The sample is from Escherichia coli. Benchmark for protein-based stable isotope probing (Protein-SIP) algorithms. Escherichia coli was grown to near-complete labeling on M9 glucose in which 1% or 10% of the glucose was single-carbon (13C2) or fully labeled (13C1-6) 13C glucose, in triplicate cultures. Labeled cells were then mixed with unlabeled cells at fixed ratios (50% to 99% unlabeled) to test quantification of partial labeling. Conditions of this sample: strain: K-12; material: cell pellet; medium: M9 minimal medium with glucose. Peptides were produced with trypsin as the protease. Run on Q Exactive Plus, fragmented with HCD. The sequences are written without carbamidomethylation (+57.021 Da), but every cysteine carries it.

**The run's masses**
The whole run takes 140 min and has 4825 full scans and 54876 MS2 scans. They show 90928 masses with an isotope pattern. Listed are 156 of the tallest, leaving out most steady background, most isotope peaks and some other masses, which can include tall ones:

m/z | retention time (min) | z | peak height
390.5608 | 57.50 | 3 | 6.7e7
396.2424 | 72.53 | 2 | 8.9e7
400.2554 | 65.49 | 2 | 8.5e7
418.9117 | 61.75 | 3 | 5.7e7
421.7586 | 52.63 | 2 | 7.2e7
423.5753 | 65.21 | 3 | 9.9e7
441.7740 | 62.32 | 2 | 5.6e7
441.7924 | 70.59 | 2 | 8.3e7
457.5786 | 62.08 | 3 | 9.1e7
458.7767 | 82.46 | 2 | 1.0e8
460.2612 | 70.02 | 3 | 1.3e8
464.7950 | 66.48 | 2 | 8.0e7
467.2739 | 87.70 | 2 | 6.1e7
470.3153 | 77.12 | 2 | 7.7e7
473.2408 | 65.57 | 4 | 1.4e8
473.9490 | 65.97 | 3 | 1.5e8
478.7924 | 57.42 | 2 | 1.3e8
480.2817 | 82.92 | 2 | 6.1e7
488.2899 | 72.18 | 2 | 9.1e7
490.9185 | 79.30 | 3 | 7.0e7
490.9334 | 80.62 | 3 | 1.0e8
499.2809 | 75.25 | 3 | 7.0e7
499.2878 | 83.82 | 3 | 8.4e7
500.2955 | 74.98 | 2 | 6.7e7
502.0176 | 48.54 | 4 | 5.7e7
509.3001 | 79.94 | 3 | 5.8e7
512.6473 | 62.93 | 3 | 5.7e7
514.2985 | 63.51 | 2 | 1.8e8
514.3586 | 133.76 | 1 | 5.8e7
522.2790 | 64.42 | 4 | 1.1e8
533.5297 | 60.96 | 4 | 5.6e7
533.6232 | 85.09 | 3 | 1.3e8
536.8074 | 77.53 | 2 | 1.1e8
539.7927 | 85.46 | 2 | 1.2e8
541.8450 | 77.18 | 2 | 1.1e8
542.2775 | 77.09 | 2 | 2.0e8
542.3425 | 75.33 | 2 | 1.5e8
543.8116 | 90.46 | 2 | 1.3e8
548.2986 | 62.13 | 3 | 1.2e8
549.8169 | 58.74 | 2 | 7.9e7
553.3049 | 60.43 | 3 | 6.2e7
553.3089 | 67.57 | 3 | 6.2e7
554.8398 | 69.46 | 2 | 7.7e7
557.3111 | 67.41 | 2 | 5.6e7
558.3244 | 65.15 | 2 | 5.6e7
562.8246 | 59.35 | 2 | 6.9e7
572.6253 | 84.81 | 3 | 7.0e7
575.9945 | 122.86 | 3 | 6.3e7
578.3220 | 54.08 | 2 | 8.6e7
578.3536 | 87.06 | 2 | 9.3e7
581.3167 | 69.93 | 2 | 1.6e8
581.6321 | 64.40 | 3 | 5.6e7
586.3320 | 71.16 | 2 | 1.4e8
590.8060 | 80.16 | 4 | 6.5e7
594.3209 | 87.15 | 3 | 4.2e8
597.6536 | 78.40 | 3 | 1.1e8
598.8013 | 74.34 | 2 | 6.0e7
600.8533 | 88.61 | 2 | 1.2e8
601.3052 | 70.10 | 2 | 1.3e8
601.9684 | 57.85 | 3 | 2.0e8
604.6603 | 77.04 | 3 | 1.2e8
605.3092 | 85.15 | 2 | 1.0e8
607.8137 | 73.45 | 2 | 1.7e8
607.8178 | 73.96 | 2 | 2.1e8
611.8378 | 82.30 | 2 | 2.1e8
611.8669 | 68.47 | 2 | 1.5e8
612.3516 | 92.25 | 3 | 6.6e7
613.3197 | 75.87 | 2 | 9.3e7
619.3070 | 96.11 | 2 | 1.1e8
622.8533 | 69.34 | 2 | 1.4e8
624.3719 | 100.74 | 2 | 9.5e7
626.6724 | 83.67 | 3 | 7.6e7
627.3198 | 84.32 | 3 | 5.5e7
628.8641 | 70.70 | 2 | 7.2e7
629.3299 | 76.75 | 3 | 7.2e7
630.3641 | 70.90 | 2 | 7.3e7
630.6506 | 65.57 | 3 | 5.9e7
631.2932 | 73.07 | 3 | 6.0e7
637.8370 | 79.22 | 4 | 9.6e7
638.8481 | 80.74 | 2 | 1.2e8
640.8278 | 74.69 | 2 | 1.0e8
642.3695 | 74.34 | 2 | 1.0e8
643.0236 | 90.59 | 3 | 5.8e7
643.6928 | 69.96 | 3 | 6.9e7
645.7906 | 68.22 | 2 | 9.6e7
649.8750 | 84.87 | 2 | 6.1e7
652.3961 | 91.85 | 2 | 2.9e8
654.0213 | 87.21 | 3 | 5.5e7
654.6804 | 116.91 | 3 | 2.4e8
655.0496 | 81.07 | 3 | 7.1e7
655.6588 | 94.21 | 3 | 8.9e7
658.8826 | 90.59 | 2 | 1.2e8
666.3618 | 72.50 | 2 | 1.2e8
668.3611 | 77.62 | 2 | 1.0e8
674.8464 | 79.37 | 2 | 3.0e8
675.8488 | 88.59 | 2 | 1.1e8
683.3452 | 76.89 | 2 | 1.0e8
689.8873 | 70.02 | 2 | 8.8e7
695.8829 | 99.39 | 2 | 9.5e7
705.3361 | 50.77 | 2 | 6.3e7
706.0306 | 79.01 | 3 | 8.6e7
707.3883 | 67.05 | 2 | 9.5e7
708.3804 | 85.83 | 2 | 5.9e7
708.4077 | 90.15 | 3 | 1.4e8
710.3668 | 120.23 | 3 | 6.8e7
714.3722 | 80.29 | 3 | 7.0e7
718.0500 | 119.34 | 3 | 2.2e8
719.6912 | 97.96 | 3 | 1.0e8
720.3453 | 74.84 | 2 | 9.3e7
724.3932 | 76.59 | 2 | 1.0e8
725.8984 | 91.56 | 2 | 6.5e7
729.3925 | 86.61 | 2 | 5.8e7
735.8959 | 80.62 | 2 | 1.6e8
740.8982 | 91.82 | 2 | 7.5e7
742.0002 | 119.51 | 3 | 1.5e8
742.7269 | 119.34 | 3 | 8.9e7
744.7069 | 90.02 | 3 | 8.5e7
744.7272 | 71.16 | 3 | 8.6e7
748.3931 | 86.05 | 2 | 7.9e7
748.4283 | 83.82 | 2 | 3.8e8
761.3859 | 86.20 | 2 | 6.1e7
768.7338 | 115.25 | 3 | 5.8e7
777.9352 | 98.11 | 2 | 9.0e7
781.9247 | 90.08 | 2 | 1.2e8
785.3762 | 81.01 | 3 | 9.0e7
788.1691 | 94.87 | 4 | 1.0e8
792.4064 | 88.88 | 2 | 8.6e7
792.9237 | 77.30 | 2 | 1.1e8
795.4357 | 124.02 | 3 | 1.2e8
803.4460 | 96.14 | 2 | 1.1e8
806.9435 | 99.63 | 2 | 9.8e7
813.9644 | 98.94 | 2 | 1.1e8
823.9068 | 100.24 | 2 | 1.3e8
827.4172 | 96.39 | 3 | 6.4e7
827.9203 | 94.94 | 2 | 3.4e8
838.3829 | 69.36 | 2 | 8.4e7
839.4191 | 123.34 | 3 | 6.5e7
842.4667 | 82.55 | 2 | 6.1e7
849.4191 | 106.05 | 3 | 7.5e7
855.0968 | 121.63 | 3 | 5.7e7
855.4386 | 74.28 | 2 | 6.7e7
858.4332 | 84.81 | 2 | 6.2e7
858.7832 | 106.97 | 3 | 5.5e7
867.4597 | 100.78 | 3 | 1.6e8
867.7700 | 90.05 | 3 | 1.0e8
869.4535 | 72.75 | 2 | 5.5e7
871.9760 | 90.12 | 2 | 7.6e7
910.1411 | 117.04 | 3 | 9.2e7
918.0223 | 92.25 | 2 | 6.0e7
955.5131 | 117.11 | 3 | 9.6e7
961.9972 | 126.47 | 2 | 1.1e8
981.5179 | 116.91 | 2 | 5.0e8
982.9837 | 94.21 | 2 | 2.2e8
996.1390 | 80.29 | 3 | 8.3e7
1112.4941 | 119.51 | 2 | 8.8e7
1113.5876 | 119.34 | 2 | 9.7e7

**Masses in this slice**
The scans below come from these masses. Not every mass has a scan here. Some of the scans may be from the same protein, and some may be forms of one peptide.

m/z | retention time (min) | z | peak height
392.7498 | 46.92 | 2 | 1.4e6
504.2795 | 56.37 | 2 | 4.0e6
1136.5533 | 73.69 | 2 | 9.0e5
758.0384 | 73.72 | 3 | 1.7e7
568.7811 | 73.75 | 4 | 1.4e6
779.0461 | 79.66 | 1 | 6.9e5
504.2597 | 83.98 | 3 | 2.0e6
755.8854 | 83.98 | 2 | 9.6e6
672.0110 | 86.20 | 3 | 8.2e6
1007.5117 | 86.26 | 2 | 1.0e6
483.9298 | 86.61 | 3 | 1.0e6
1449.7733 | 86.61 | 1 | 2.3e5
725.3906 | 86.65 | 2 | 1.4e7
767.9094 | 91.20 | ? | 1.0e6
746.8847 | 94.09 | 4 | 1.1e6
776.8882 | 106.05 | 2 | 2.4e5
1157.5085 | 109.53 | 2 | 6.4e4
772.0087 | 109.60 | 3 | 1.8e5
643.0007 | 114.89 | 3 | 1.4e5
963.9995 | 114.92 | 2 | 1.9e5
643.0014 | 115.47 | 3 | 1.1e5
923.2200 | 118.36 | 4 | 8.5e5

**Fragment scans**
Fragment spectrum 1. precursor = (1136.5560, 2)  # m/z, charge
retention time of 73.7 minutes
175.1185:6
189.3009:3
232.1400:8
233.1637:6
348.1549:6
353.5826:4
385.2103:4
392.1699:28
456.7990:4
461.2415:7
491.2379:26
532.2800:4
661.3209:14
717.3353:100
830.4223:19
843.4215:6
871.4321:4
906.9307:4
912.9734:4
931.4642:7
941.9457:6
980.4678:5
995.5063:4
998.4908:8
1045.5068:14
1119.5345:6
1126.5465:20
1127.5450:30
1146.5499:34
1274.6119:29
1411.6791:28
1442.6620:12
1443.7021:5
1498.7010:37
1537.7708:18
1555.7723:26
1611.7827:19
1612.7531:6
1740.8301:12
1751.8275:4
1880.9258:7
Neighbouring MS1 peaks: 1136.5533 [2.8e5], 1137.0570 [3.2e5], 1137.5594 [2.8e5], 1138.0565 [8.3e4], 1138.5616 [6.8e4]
Shortlist: {"IFEAAELSHQTNTLPEVCGR": 0.99}
From: Glutamate synthase [NADPH] small chain (gltD, P09832)
Interpreted peaks: 175.1185 (y1), 232.1400 (y2), 233.1637 (a2), 348.1549 (internal FEA), 385.2103 (internal AAEL), 392.1699 (y3), 461.2415 (b4), 491.2379 (y4), 532.2800 (b5), 661.3209 (b6), 717.3353 (y6), 830.4223 (y7), 843.4215 (b8-H2O), 931.4642 (y8), 941.9457 (y17++), 998.4908 (b9), 1045.5068 (y9), 1126.5465 (b10), 1127.5450 (precursor-H2O++), 1146.5499 (y10), 1274.6119 (y11), 1411.6791 (y12), 1498.7010 (y13), 1537.7708 (b14-H2O), 1555.7723 (b14), 1611.7827 (y14), 1740.8301 (y15), 1880.9258 (b17)

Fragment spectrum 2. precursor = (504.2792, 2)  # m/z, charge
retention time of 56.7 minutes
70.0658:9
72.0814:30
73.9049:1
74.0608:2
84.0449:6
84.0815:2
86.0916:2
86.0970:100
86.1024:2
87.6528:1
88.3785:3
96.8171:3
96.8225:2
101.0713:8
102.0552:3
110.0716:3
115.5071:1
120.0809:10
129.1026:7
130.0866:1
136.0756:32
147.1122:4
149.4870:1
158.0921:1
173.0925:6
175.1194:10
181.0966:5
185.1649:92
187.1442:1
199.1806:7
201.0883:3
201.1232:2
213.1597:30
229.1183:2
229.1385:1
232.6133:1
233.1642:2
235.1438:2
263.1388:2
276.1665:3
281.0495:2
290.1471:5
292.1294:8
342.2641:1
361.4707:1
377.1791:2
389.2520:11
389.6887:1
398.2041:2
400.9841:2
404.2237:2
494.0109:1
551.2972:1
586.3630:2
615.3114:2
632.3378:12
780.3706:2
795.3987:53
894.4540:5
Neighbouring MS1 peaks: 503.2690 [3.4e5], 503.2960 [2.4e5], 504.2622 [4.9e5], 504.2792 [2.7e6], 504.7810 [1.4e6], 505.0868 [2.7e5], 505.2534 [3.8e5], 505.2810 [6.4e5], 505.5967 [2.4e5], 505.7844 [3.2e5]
Shortlist: {"IVYQDLTR": 0.99}
From: 2,3-bisphosphoglycerate-independent phosphoglycerate mutase (gpmI, Q8XDE9)
Interpreted peaks: 72.0814 (imm(V)), 74.0608 (imm(T)), 84.0449 (imm(Q-NH3)), 86.0970 (imm(L/I)), 101.0713 (imm(Q)), 136.0756 (imm(Y)), 158.0921 (y1-NH3), 175.1194 (y1), 185.1649 (a2), 201.1232 (internal DL-CO), 213.1597 (b2), 229.1183 (internal DL), 235.1438 (internal VY-CO), 263.1388 (internal VY), 276.1665 (y2), 292.1294 (internal YQ), 389.2520 (y3), 389.6887 (y6-NH3++), 398.2041 (y6++), 615.3114 (y5-NH3), 632.3378 (y5), 795.3987 (y6)

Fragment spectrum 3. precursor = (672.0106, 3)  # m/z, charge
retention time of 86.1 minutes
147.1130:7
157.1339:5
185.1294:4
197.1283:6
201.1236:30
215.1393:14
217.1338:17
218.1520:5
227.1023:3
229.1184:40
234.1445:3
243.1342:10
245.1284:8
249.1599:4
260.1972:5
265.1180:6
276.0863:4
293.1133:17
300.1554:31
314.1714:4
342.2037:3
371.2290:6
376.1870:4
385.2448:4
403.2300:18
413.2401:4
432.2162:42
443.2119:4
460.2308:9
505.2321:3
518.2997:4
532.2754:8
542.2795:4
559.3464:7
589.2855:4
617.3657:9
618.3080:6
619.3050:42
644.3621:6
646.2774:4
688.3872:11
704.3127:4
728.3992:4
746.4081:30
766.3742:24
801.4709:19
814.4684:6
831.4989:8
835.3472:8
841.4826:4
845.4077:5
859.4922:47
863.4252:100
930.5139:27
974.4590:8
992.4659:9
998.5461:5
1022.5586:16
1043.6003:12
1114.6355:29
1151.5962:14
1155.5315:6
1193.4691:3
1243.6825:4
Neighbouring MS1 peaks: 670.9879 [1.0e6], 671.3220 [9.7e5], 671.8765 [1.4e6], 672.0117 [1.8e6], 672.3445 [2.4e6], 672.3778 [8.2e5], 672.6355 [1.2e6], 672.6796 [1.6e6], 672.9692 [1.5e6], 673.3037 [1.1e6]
Shortlist: {"KIEFVEIYEPFSEGQAK": 0.99}
From: Glutamate synthase [NADPH] small chain (gltD, P09832)
Interpreted peaks: 147.1130 (y1), 201.1236 (y2-NH3), 215.1393 (internal IE-CO), 217.1338 (internal PF-CO), 218.1520 (y2), 227.1023 (internal EP), 243.1342 (internal IE), 245.1284 (internal PF), 265.1180 (internal YE-CO), 293.1133 (internal YE), 342.2037 (internal VEI), 371.2290 (b3), 376.1870 (internal EFV), 403.2300 (y4), 432.2162 (y8++), 505.2321 (internal EFVE), 518.2997 (b4), 532.2754 (y5), 617.3657 (b5), 619.3050 (y6), 728.3992 (b6-H2O), 746.4081 (b6), 766.3742 (y7), 831.4989 (a7), 841.4826 (b7-H2O), 845.4077 (y8-H2O), 859.4922 (b7), 863.4252 (y8), 974.4590 (y9-H2O), 992.4659 (y9), 1022.5586 (b8), 1151.5962 (b9), 1155.5315 (y10)
Probable co-eluting peptide: VEALEIEVAELK/2 at m/z 671.88, with 229.1184 (b2), 260.1972 (y2), 300.1554 (b3), 413.2401 (b4), 542.2795 (b5), 559.3464 (y5), 688.3872 (y6), 801.4709 (y7), 930.5139 (y8), 1043.6003 (y9), 1114.6355 (y10), 1243.6825 (y11)

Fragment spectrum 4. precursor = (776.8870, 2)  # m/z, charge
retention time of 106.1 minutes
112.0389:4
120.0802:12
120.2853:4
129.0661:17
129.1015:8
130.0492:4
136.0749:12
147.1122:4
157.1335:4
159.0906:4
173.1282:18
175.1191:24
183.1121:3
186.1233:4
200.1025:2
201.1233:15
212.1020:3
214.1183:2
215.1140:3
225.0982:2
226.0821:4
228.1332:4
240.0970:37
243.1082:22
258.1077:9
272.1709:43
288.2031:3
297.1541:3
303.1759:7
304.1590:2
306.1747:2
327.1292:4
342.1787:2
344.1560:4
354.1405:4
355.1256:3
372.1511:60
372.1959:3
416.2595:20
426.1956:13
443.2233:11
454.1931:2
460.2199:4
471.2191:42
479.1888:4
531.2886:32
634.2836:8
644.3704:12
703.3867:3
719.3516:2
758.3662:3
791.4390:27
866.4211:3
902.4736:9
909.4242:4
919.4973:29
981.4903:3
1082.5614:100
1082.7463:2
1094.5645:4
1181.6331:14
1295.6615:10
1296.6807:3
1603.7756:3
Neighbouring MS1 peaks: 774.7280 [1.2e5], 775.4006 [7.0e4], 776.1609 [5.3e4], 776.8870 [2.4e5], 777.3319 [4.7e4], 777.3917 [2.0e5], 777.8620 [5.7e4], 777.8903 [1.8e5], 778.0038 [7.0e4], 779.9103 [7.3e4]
Shortlist: {"(ac)-SQNVYQFIDLQR": 0.90}
From: Glutamate synthase [NADPH] small chain (gltD, P09832)
Interpreted peaks: 120.0802 (imm(F)), 130.0492 (b1), 136.0749 (imm(Y)), 175.1191 (y1), 186.1233 (internal NV-CO), 214.1183 (internal NV), 215.1140 (internal QN-CO), 240.0970 (b2-H2O), 243.1082 (internal QN), 258.1077 (b2), 303.1759 (y2), 342.1787 (internal QNV), 344.1560 (a3), 354.1405 (b3-H2O), 355.1256 (b3-NH3), 372.1511 (b3), 416.2595 (y3), 443.2233 (a4), 454.1931 (b4-NH3), 471.2191 (b4), 531.2886 (y4), 634.2836 (b5), 644.3704 (y5), 791.4390 (y6), 902.4736 (y7-NH3), 919.4973 (y7), 1082.5614 (y8), 1181.6331 (y9), 1295.6615 (y10)

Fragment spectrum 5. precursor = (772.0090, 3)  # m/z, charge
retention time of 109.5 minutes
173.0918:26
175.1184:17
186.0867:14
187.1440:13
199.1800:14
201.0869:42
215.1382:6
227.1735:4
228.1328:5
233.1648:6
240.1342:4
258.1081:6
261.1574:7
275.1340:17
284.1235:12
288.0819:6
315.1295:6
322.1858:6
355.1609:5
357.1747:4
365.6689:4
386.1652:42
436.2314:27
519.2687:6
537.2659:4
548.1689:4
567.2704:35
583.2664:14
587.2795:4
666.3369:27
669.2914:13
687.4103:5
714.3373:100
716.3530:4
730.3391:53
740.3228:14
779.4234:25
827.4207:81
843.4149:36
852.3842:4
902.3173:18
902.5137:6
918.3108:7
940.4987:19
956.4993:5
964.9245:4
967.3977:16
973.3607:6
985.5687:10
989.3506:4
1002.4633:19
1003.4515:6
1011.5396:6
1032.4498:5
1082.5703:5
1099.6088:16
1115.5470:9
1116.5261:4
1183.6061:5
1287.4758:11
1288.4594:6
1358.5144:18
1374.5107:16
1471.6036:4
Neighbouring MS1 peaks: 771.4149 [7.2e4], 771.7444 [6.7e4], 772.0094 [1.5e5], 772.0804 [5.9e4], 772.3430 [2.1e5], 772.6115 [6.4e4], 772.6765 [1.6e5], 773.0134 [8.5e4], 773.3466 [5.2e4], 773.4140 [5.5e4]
Shortlist: {"AEGQPDAAM(ox)EDGDALIFMNFR": 0.85, "AEGQPDAAMEDGDALIFM(ox)NFR": 0.10}
From: 2,3-bisphosphoglycerate-independent phosphoglycerate mutase (gpmI, Q8XDE9)
Interpreted peaks (first sequence): 173.0918 (a2), 175.1184 (y1), 186.0867 (internal GQ), 199.1800 (internal LI-CO), 201.0869 (b2), 227.1735 (internal LI), 233.1648 (internal IF-CO), 258.1081 (b3), 261.1574 (internal IF), 284.1235 (internal PDA), 288.0819 (internal DGD), 315.1295 (internal EGQ), 322.1858 (y2), 355.1609 (internal PDAA), 357.1747 (internal GDAL), 386.1652 (b4), 436.2314 (y3), 567.2704 (y4), 669.2914 (b7), 714.3373 (y5), 740.3228 (b8), 827.4207 (y6), 940.4987 (y7), 964.9245 (y17++), 1011.5396 (y8), 1183.6061 (y10), 1374.5107 (b14)

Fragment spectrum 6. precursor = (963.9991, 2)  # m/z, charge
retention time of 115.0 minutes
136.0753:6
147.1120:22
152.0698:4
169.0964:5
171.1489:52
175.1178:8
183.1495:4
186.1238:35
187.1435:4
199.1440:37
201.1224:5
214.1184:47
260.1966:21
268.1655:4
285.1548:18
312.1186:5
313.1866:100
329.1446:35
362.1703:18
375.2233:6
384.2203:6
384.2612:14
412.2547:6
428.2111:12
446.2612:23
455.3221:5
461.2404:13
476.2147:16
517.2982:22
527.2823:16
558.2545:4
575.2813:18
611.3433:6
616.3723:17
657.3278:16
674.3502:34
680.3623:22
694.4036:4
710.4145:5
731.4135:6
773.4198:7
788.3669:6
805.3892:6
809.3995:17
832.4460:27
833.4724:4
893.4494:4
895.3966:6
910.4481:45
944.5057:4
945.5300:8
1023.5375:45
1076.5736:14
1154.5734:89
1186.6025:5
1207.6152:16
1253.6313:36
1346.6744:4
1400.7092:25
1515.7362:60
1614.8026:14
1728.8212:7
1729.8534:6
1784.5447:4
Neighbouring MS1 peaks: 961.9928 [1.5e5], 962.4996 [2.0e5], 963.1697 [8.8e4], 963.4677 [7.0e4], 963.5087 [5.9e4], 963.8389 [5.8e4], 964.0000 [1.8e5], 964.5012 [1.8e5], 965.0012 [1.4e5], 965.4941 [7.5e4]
Shortlist: {"VVNVDFVMLTEYAADIK": 0.99}
From: 2,3-bisphosphoglycerate-independent phosphoglycerate mutase (gpmI, Q8XDE9)
Interpreted peaks: 136.0753 (imm(Y)), 147.1120 (y1), 171.1489 (a2), 186.1238 (internal VN-CO), 199.1440 (b2), 214.1184 (internal VN), 260.1966 (y2), 313.1866 (b3), 329.1446 (internal NVD), 362.1703 (internal VDF), 375.2233 (y3), 384.2612 (a4), 412.2547 (b4), 428.2111 (internal VNVD), 446.2612 (y4), 461.2404 (internal VDFV), 476.2147 (internal NVDF), 517.2982 (y5), 527.2823 (b5), 657.3278 (b6-NH3), 674.3502 (b6), 680.3623 (y6), 773.4198 (b7), 809.3995 (y7), 910.4481 (y8), 1023.5375 (y9), 1154.5734 (y10), 1253.6313 (y11), 1400.7092 (y12), 1515.7362 (y13), 1614.8026 (y14)

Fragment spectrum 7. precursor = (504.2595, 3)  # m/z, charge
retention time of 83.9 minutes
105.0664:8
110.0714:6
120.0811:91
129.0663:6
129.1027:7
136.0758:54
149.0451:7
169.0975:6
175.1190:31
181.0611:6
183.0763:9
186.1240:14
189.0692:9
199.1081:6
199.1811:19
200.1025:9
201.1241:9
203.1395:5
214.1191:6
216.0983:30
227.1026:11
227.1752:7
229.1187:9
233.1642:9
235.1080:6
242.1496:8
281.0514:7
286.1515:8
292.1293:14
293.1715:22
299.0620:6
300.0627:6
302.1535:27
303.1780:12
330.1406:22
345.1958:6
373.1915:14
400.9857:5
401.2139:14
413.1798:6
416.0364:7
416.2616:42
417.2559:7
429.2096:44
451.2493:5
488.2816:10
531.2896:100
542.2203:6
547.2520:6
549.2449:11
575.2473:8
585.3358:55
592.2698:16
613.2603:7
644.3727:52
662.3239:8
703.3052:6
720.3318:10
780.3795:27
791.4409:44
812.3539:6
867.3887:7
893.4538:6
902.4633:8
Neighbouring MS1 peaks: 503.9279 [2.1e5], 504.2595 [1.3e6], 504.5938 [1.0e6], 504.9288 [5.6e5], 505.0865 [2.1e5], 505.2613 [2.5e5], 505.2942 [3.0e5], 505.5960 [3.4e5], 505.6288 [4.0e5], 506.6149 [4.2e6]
Compared with scan 4, this peptide measures about 42.00 Da lighter. Shared peaks include scan 4's y1, y2, y3, y4, y5 and y6. Moved by the same mass: that scan's b2 to 216.0983, b3 to 330.1406, b4 to 429.2096, b5 to 592.2698.
Shortlist: {"SQNVYQFIDLQR": 0.99}
From: Glutamate synthase [NADPH] small chain (gltD, P09832)
Interpreted peaks: 120.0811 (imm(F)), 136.0758 (imm(Y)), 175.1190 (y1), 186.1240 (internal NV-CO), 201.1241 (internal ID-CO), 214.1191 (internal NV), 216.0983 (b2), 229.1187 (internal ID), 242.1496 (internal LQ), 286.1515 (y2-NH3), 292.1293 (internal YQ), 303.1780 (y2), 330.1406 (b3), 401.2139 (a4), 416.2616 (y3), 429.2096 (b4), 451.2493 (y7-H2O++), 531.2896 (y4), 575.2473 (b5-NH3), 592.2698 (b5), 644.3727 (y5), 703.3052 (b6-NH3), 720.3318 (b6), 791.4409 (y6)

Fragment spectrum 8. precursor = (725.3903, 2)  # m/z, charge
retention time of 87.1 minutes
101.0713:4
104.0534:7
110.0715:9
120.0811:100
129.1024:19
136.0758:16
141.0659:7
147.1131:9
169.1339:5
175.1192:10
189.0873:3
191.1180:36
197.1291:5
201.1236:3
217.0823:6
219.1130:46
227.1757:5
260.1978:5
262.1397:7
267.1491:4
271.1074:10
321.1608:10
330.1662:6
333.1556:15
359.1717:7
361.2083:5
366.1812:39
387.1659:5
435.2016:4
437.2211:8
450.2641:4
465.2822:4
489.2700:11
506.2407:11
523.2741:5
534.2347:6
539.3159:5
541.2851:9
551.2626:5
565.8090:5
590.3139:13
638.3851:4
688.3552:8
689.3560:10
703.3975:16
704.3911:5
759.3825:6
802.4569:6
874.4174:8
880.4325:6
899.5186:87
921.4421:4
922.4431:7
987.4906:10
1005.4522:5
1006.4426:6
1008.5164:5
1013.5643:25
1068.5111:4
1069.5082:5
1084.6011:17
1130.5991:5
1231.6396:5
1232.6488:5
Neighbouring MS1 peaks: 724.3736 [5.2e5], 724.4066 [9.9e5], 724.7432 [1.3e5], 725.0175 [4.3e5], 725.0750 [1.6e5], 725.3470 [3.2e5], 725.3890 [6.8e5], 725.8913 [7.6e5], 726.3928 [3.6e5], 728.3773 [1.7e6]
Shortlist: {"AFFANPVLTGAVDK": 0.99}
From: 2,3-bisphosphoglycerate-independent phosphoglycerate mutase (gpmI, Q8XDE9)
Interpreted peaks: 120.0811 (imm(F)), 129.1024 (y1-H2O), 147.1131 (y1), 169.1339 (internal PV-CO), 191.1180 (a2), 197.1291 (internal PV), 219.1130 (b2), 262.1397 (y2), 333.1556 (internal FAN), 361.2083 (y3), 366.1812 (b3), 437.2211 (b4), 450.2641 (y9++), 489.2700 (y5), 534.2347 (b5-NH3), 539.3159 (internal PVLTGA), 551.2626 (b5), 590.3139 (y6), 703.3975 (y7), 899.5186 (y9), 1013.5643 (y10), 1084.6011 (y11)

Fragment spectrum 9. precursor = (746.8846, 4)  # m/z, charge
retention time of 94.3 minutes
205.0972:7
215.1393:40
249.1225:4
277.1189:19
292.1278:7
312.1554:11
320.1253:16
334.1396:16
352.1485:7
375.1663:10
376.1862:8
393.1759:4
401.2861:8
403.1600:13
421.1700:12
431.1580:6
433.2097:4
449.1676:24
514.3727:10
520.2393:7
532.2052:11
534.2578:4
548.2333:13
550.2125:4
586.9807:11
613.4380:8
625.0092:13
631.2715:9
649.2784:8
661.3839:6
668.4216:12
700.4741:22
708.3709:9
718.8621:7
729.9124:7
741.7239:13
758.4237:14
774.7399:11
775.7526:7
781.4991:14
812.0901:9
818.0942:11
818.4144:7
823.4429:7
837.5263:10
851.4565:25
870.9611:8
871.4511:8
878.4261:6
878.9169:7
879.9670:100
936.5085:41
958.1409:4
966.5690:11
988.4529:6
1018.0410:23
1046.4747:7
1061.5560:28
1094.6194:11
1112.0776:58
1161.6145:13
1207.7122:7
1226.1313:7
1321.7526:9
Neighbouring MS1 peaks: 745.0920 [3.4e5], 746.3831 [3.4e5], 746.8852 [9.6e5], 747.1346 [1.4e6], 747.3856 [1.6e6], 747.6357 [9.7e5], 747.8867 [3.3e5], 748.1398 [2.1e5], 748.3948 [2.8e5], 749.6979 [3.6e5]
Shortlist: {"LTNGFEVTSYIGGEGHNLQEHSVILIR selected as M+1": 0.90}
From: Small ribosomal subunit protein uS12 (rpsL, P0A7S5)
Interpreted peaks: 205.0972 (internal GF), 215.1393 (b2), 249.1225 (internal FE-CO), 277.1189 (internal FE), 312.1554 (b3-NH3), 334.1396 (internal GFE), 352.1485 (internal TSY), 376.1862 (internal FEV), 401.2861 (y3), 433.2097 (internal GFEV), 514.3727 (y4), 586.9807 (y16+++), 613.4380 (y5), 661.3839 (y11++), 700.4741 (y6), 729.9124 (y12++), 741.7239 (y20+++), 758.4237 (y13++), 774.7399 (y21+++), 837.5263 (y7), 851.4565 (y15++), 870.9611 (y16-H2O++), 871.4511 (y16-NH3++), 879.9670 (y16++), 936.5085 (y17++), 966.5690 (y8), 1018.0410 (y18++), 1061.5560 (y19++), 1094.6194 (y9), 1112.0776 (y20++), 1161.6145 (y21++), 1207.7122 (y10), 1226.1313 (y22++), 1321.7526 (y11)

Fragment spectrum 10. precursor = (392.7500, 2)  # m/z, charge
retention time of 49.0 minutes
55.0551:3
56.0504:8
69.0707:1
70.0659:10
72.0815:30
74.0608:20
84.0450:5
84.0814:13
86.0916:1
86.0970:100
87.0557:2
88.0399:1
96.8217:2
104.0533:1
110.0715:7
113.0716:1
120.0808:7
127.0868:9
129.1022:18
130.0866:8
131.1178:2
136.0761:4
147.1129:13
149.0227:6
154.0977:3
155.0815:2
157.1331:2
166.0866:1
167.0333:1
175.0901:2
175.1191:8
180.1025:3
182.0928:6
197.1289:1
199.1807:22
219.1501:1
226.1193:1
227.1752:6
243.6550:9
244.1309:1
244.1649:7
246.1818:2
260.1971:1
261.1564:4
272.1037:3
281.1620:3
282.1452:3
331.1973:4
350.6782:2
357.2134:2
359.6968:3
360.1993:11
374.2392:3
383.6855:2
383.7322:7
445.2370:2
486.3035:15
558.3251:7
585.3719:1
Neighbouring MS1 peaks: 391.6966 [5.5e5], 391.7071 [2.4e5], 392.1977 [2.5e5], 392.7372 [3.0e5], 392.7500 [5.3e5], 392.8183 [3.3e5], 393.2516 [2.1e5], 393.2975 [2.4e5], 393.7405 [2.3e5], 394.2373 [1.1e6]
Shortlist: {"ILINSPK": 0.98}
From: 2,3-bisphosphoglycerate-independent phosphoglycerate mutase (gpmI, Q8XDE9)
Interpreted peaks: 70.0659 (imm(P)), 84.0814 (imm(K-NH3)), 86.0970 (imm(L/I)), 87.0557 (imm(N)), 129.1022 (y1-H2O), 130.0866 (y1-NH3), 147.1129 (y1), 199.1807 (a2), 227.1752 (b2), 244.1649 (y2), 331.1973 (y3), 445.2370 (y4), 558.3251 (y5)

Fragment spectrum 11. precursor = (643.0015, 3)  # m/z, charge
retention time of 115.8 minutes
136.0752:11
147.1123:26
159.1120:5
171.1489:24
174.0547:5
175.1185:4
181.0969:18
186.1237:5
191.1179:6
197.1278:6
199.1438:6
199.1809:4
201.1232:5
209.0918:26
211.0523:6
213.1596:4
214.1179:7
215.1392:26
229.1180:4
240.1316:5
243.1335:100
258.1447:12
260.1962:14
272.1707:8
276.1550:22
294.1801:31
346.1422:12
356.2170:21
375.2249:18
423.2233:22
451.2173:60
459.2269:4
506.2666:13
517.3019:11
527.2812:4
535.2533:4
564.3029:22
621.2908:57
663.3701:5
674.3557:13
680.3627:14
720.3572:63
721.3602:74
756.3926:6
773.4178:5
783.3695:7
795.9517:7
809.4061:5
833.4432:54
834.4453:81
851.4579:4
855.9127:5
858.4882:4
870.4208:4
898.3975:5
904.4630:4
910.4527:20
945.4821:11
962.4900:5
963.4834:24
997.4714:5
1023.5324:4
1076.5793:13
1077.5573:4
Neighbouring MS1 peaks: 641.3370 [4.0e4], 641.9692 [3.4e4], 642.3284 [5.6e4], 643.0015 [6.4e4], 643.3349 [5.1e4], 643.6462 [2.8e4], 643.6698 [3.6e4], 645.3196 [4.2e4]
Same neutral mass as scan 6, at another charge. The peaks in common include that scan's y1, y2, y3, y5, y6, y7, y8 and y9.
Shortlist: {"VVNVDFVMLTEYAADIK": 0.99}
From: 2,3-bisphosphoglycerate-independent phosphoglycerate mutase (gpmI, Q8XDE9)
Interpreted peaks: 136.0752 (imm(Y)), 147.1123 (y1), 171.1489 (a2), 199.1438 (b2), 260.1962 (y2), 375.2249 (y3), 517.3019 (y5), 527.2812 (b5), 674.3557 (b6), 680.3627 (y6), 756.3926 (b7-NH3), 773.4178 (b7), 809.4061 (y7), 855.9127 (y15-H2O++), 904.4630 (b8), 910.4527 (y8), 1023.5324 (y9)

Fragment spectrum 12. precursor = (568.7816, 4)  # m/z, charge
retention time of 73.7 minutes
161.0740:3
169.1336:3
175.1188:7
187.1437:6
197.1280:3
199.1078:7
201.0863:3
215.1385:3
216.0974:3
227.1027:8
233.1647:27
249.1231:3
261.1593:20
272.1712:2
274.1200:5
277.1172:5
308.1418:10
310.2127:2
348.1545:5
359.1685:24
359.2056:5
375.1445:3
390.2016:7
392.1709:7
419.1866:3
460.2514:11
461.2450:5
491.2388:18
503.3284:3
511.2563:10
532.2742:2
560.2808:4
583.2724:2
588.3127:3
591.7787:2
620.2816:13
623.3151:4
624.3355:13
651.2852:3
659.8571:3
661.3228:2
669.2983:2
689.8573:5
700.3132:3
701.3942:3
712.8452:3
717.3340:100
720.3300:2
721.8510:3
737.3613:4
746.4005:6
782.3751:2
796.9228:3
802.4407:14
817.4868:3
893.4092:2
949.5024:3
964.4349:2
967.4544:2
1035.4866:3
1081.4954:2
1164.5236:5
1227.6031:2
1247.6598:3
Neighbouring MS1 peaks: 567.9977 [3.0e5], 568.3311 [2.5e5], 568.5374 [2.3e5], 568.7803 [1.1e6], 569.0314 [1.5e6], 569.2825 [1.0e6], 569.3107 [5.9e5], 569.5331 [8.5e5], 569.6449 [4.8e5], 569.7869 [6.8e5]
Same neutral mass as scan 1, in a different charge state and at about the same time. The peaks in common include that scan's b5, b6, y1, y3, y4 and y6.
Shortlist: {"IFEAAELSHQTNTLPEVCGR": 0.99}
From: Glutamate synthase [NADPH] small chain (gltD, P09832)
Interpreted peaks: 175.1188 (y1), 187.1437 (internal TL-CO), 197.1280 (internal TL-H2O), 199.1078 (internal PE-CO), 201.0863 (internal EA), 215.1385 (internal TL), 216.0974 (internal TN), 227.1027 (internal PE), 233.1647 (a2), 249.1231 (internal FE-CO), 261.1593 (b2), 277.1172 (internal FE), 348.1545 (internal FEA), 359.1685 (y6++), 375.1445 (y3-NH3), 390.2016 (b3), 392.1709 (y3), 491.2388 (y4), 532.2742 (b5), 620.2816 (y5), 661.3228 (b6), 700.3132 (y6-NH3), 712.8452 (b13-H2O++), 717.3340 (y6), 721.8510 (b13++), 1227.6031 (b11)

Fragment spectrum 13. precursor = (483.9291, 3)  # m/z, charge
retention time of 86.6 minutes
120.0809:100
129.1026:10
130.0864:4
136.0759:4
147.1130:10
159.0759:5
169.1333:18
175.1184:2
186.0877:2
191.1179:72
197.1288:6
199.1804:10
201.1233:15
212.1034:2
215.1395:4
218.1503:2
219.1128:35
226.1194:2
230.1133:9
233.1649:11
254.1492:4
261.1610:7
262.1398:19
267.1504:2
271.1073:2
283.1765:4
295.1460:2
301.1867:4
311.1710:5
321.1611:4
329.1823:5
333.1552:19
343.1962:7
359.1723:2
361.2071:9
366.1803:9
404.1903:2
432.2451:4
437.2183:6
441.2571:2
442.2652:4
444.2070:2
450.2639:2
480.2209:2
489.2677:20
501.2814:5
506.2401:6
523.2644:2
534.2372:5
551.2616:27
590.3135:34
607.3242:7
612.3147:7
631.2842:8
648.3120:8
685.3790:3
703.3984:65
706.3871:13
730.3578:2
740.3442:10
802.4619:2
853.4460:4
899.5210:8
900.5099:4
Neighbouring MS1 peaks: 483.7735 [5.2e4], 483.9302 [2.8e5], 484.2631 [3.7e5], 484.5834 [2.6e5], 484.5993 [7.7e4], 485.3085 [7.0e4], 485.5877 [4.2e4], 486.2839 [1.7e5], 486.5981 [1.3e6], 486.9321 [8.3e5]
Same neutral mass as scan 8, in a different charge state and at about the same time. Shared peaks include that scan's y1, y2, y3, y5, y6, y7, y9 and y9++.
Shortlist: {"AFFANPVLTGAVDK": 0.99}
From: 2,3-bisphosphoglycerate-independent phosphoglycerate mutase (gpmI, Q8XDE9)
Interpreted peaks: 120.0809 (imm(F)), 129.1026 (y1-H2O), 130.0864 (y1-NH3), 147.1130 (y1), 159.0759 (internal TG), 169.1333 (internal PV-CO), 186.0877 (internal AN), 191.1179 (a2), 197.1288 (internal PV), 212.1034 (internal NP), 215.1395 (internal LT), 219.1128 (b2), 230.1133 (internal TGA), 262.1398 (y2), 267.1504 (internal FF-CO), 295.1460 (internal FF), 311.1710 (internal NPV), 329.1823 (internal TGAV), 333.1552 (internal FAN), 343.1962 (y3-H2O), 361.2071 (y3), 366.1803 (b3), 432.2451 (y4), 437.2183 (b4), 441.2571 (y9-H2O++), 450.2639 (y9++), 480.2209 (internal FFAN), 489.2677 (y5), 523.2644 (a5), 534.2372 (b5-NH3), 551.2616 (b5), 590.3135 (y6), 631.2842 (b6-NH3), 648.3120 (b6), 703.3984 (y7), 730.3578 (b7-NH3), 802.4619 (y8), 899.5210 (y9)

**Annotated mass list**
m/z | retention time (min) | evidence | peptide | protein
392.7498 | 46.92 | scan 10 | ILINSPK | gpmI
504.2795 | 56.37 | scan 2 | IVYQDLTR | gpmI
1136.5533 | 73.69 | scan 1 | IFEAAELSHQTNTLPEVCGR | gltD
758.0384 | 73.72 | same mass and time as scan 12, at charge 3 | IFEAAELSHQTNTLPEVCGR | gltD
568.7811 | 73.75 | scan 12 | IFEAAELSHQTNTLPEVCGR | gltD
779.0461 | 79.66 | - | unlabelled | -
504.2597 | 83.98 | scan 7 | SQNVYQFIDLQR | gltD
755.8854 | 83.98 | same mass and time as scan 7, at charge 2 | SQNVYQFIDLQR | gltD
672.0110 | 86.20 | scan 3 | KIEFVEIYEPFSEGQAK | gltD
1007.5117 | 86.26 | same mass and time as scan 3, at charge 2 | KIEFVEIYEPFSEGQAK | gltD
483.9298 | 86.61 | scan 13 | AFFANPVLTGAVDK | gpmI
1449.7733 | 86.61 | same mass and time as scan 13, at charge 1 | AFFANPVLTGAVDK | gpmI
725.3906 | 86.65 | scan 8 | AFFANPVLTGAVDK | gpmI
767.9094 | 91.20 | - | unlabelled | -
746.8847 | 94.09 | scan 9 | LTNGFEVTSYIGGEGHNLQEHSVILIR selected as M+1 | rpsL
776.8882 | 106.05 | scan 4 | (ac)-SQNVYQFIDLQR | gltD
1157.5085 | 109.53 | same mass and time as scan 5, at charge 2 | AEGQPDAAM(ox)EDGDALIFMNFR (site uncertain) | gpmI
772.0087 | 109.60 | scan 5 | AEGQPDAAM(ox)EDGDALIFMNFR (site uncertain) | gpmI
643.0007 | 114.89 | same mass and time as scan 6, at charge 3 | VVNVDFVMLTEYAADIK | gpmI
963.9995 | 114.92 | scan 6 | VVNVDFVMLTEYAADIK | gpmI
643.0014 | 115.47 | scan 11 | VVNVDFVMLTEYAADIK | gpmI
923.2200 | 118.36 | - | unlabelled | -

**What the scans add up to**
- Scans 1, 3, 4, 7 and 12: 3 peptides of Glutamate synthase [NADPH] small chain (gltD, P09832). These scans cover residues 2-13, 25-41 and 77-96 of its 472 residues.
- Scans 2, 5, 6, 8, 10, 11 and 13: 5 peptides of 2,3-bisphosphoglycerate-independent phosphoglycerate mutase (gpmI, Q8XDE9). These scans cover residues 76-83, 92-105, 243-263, 287-303 and 358-364 of its 514 residues.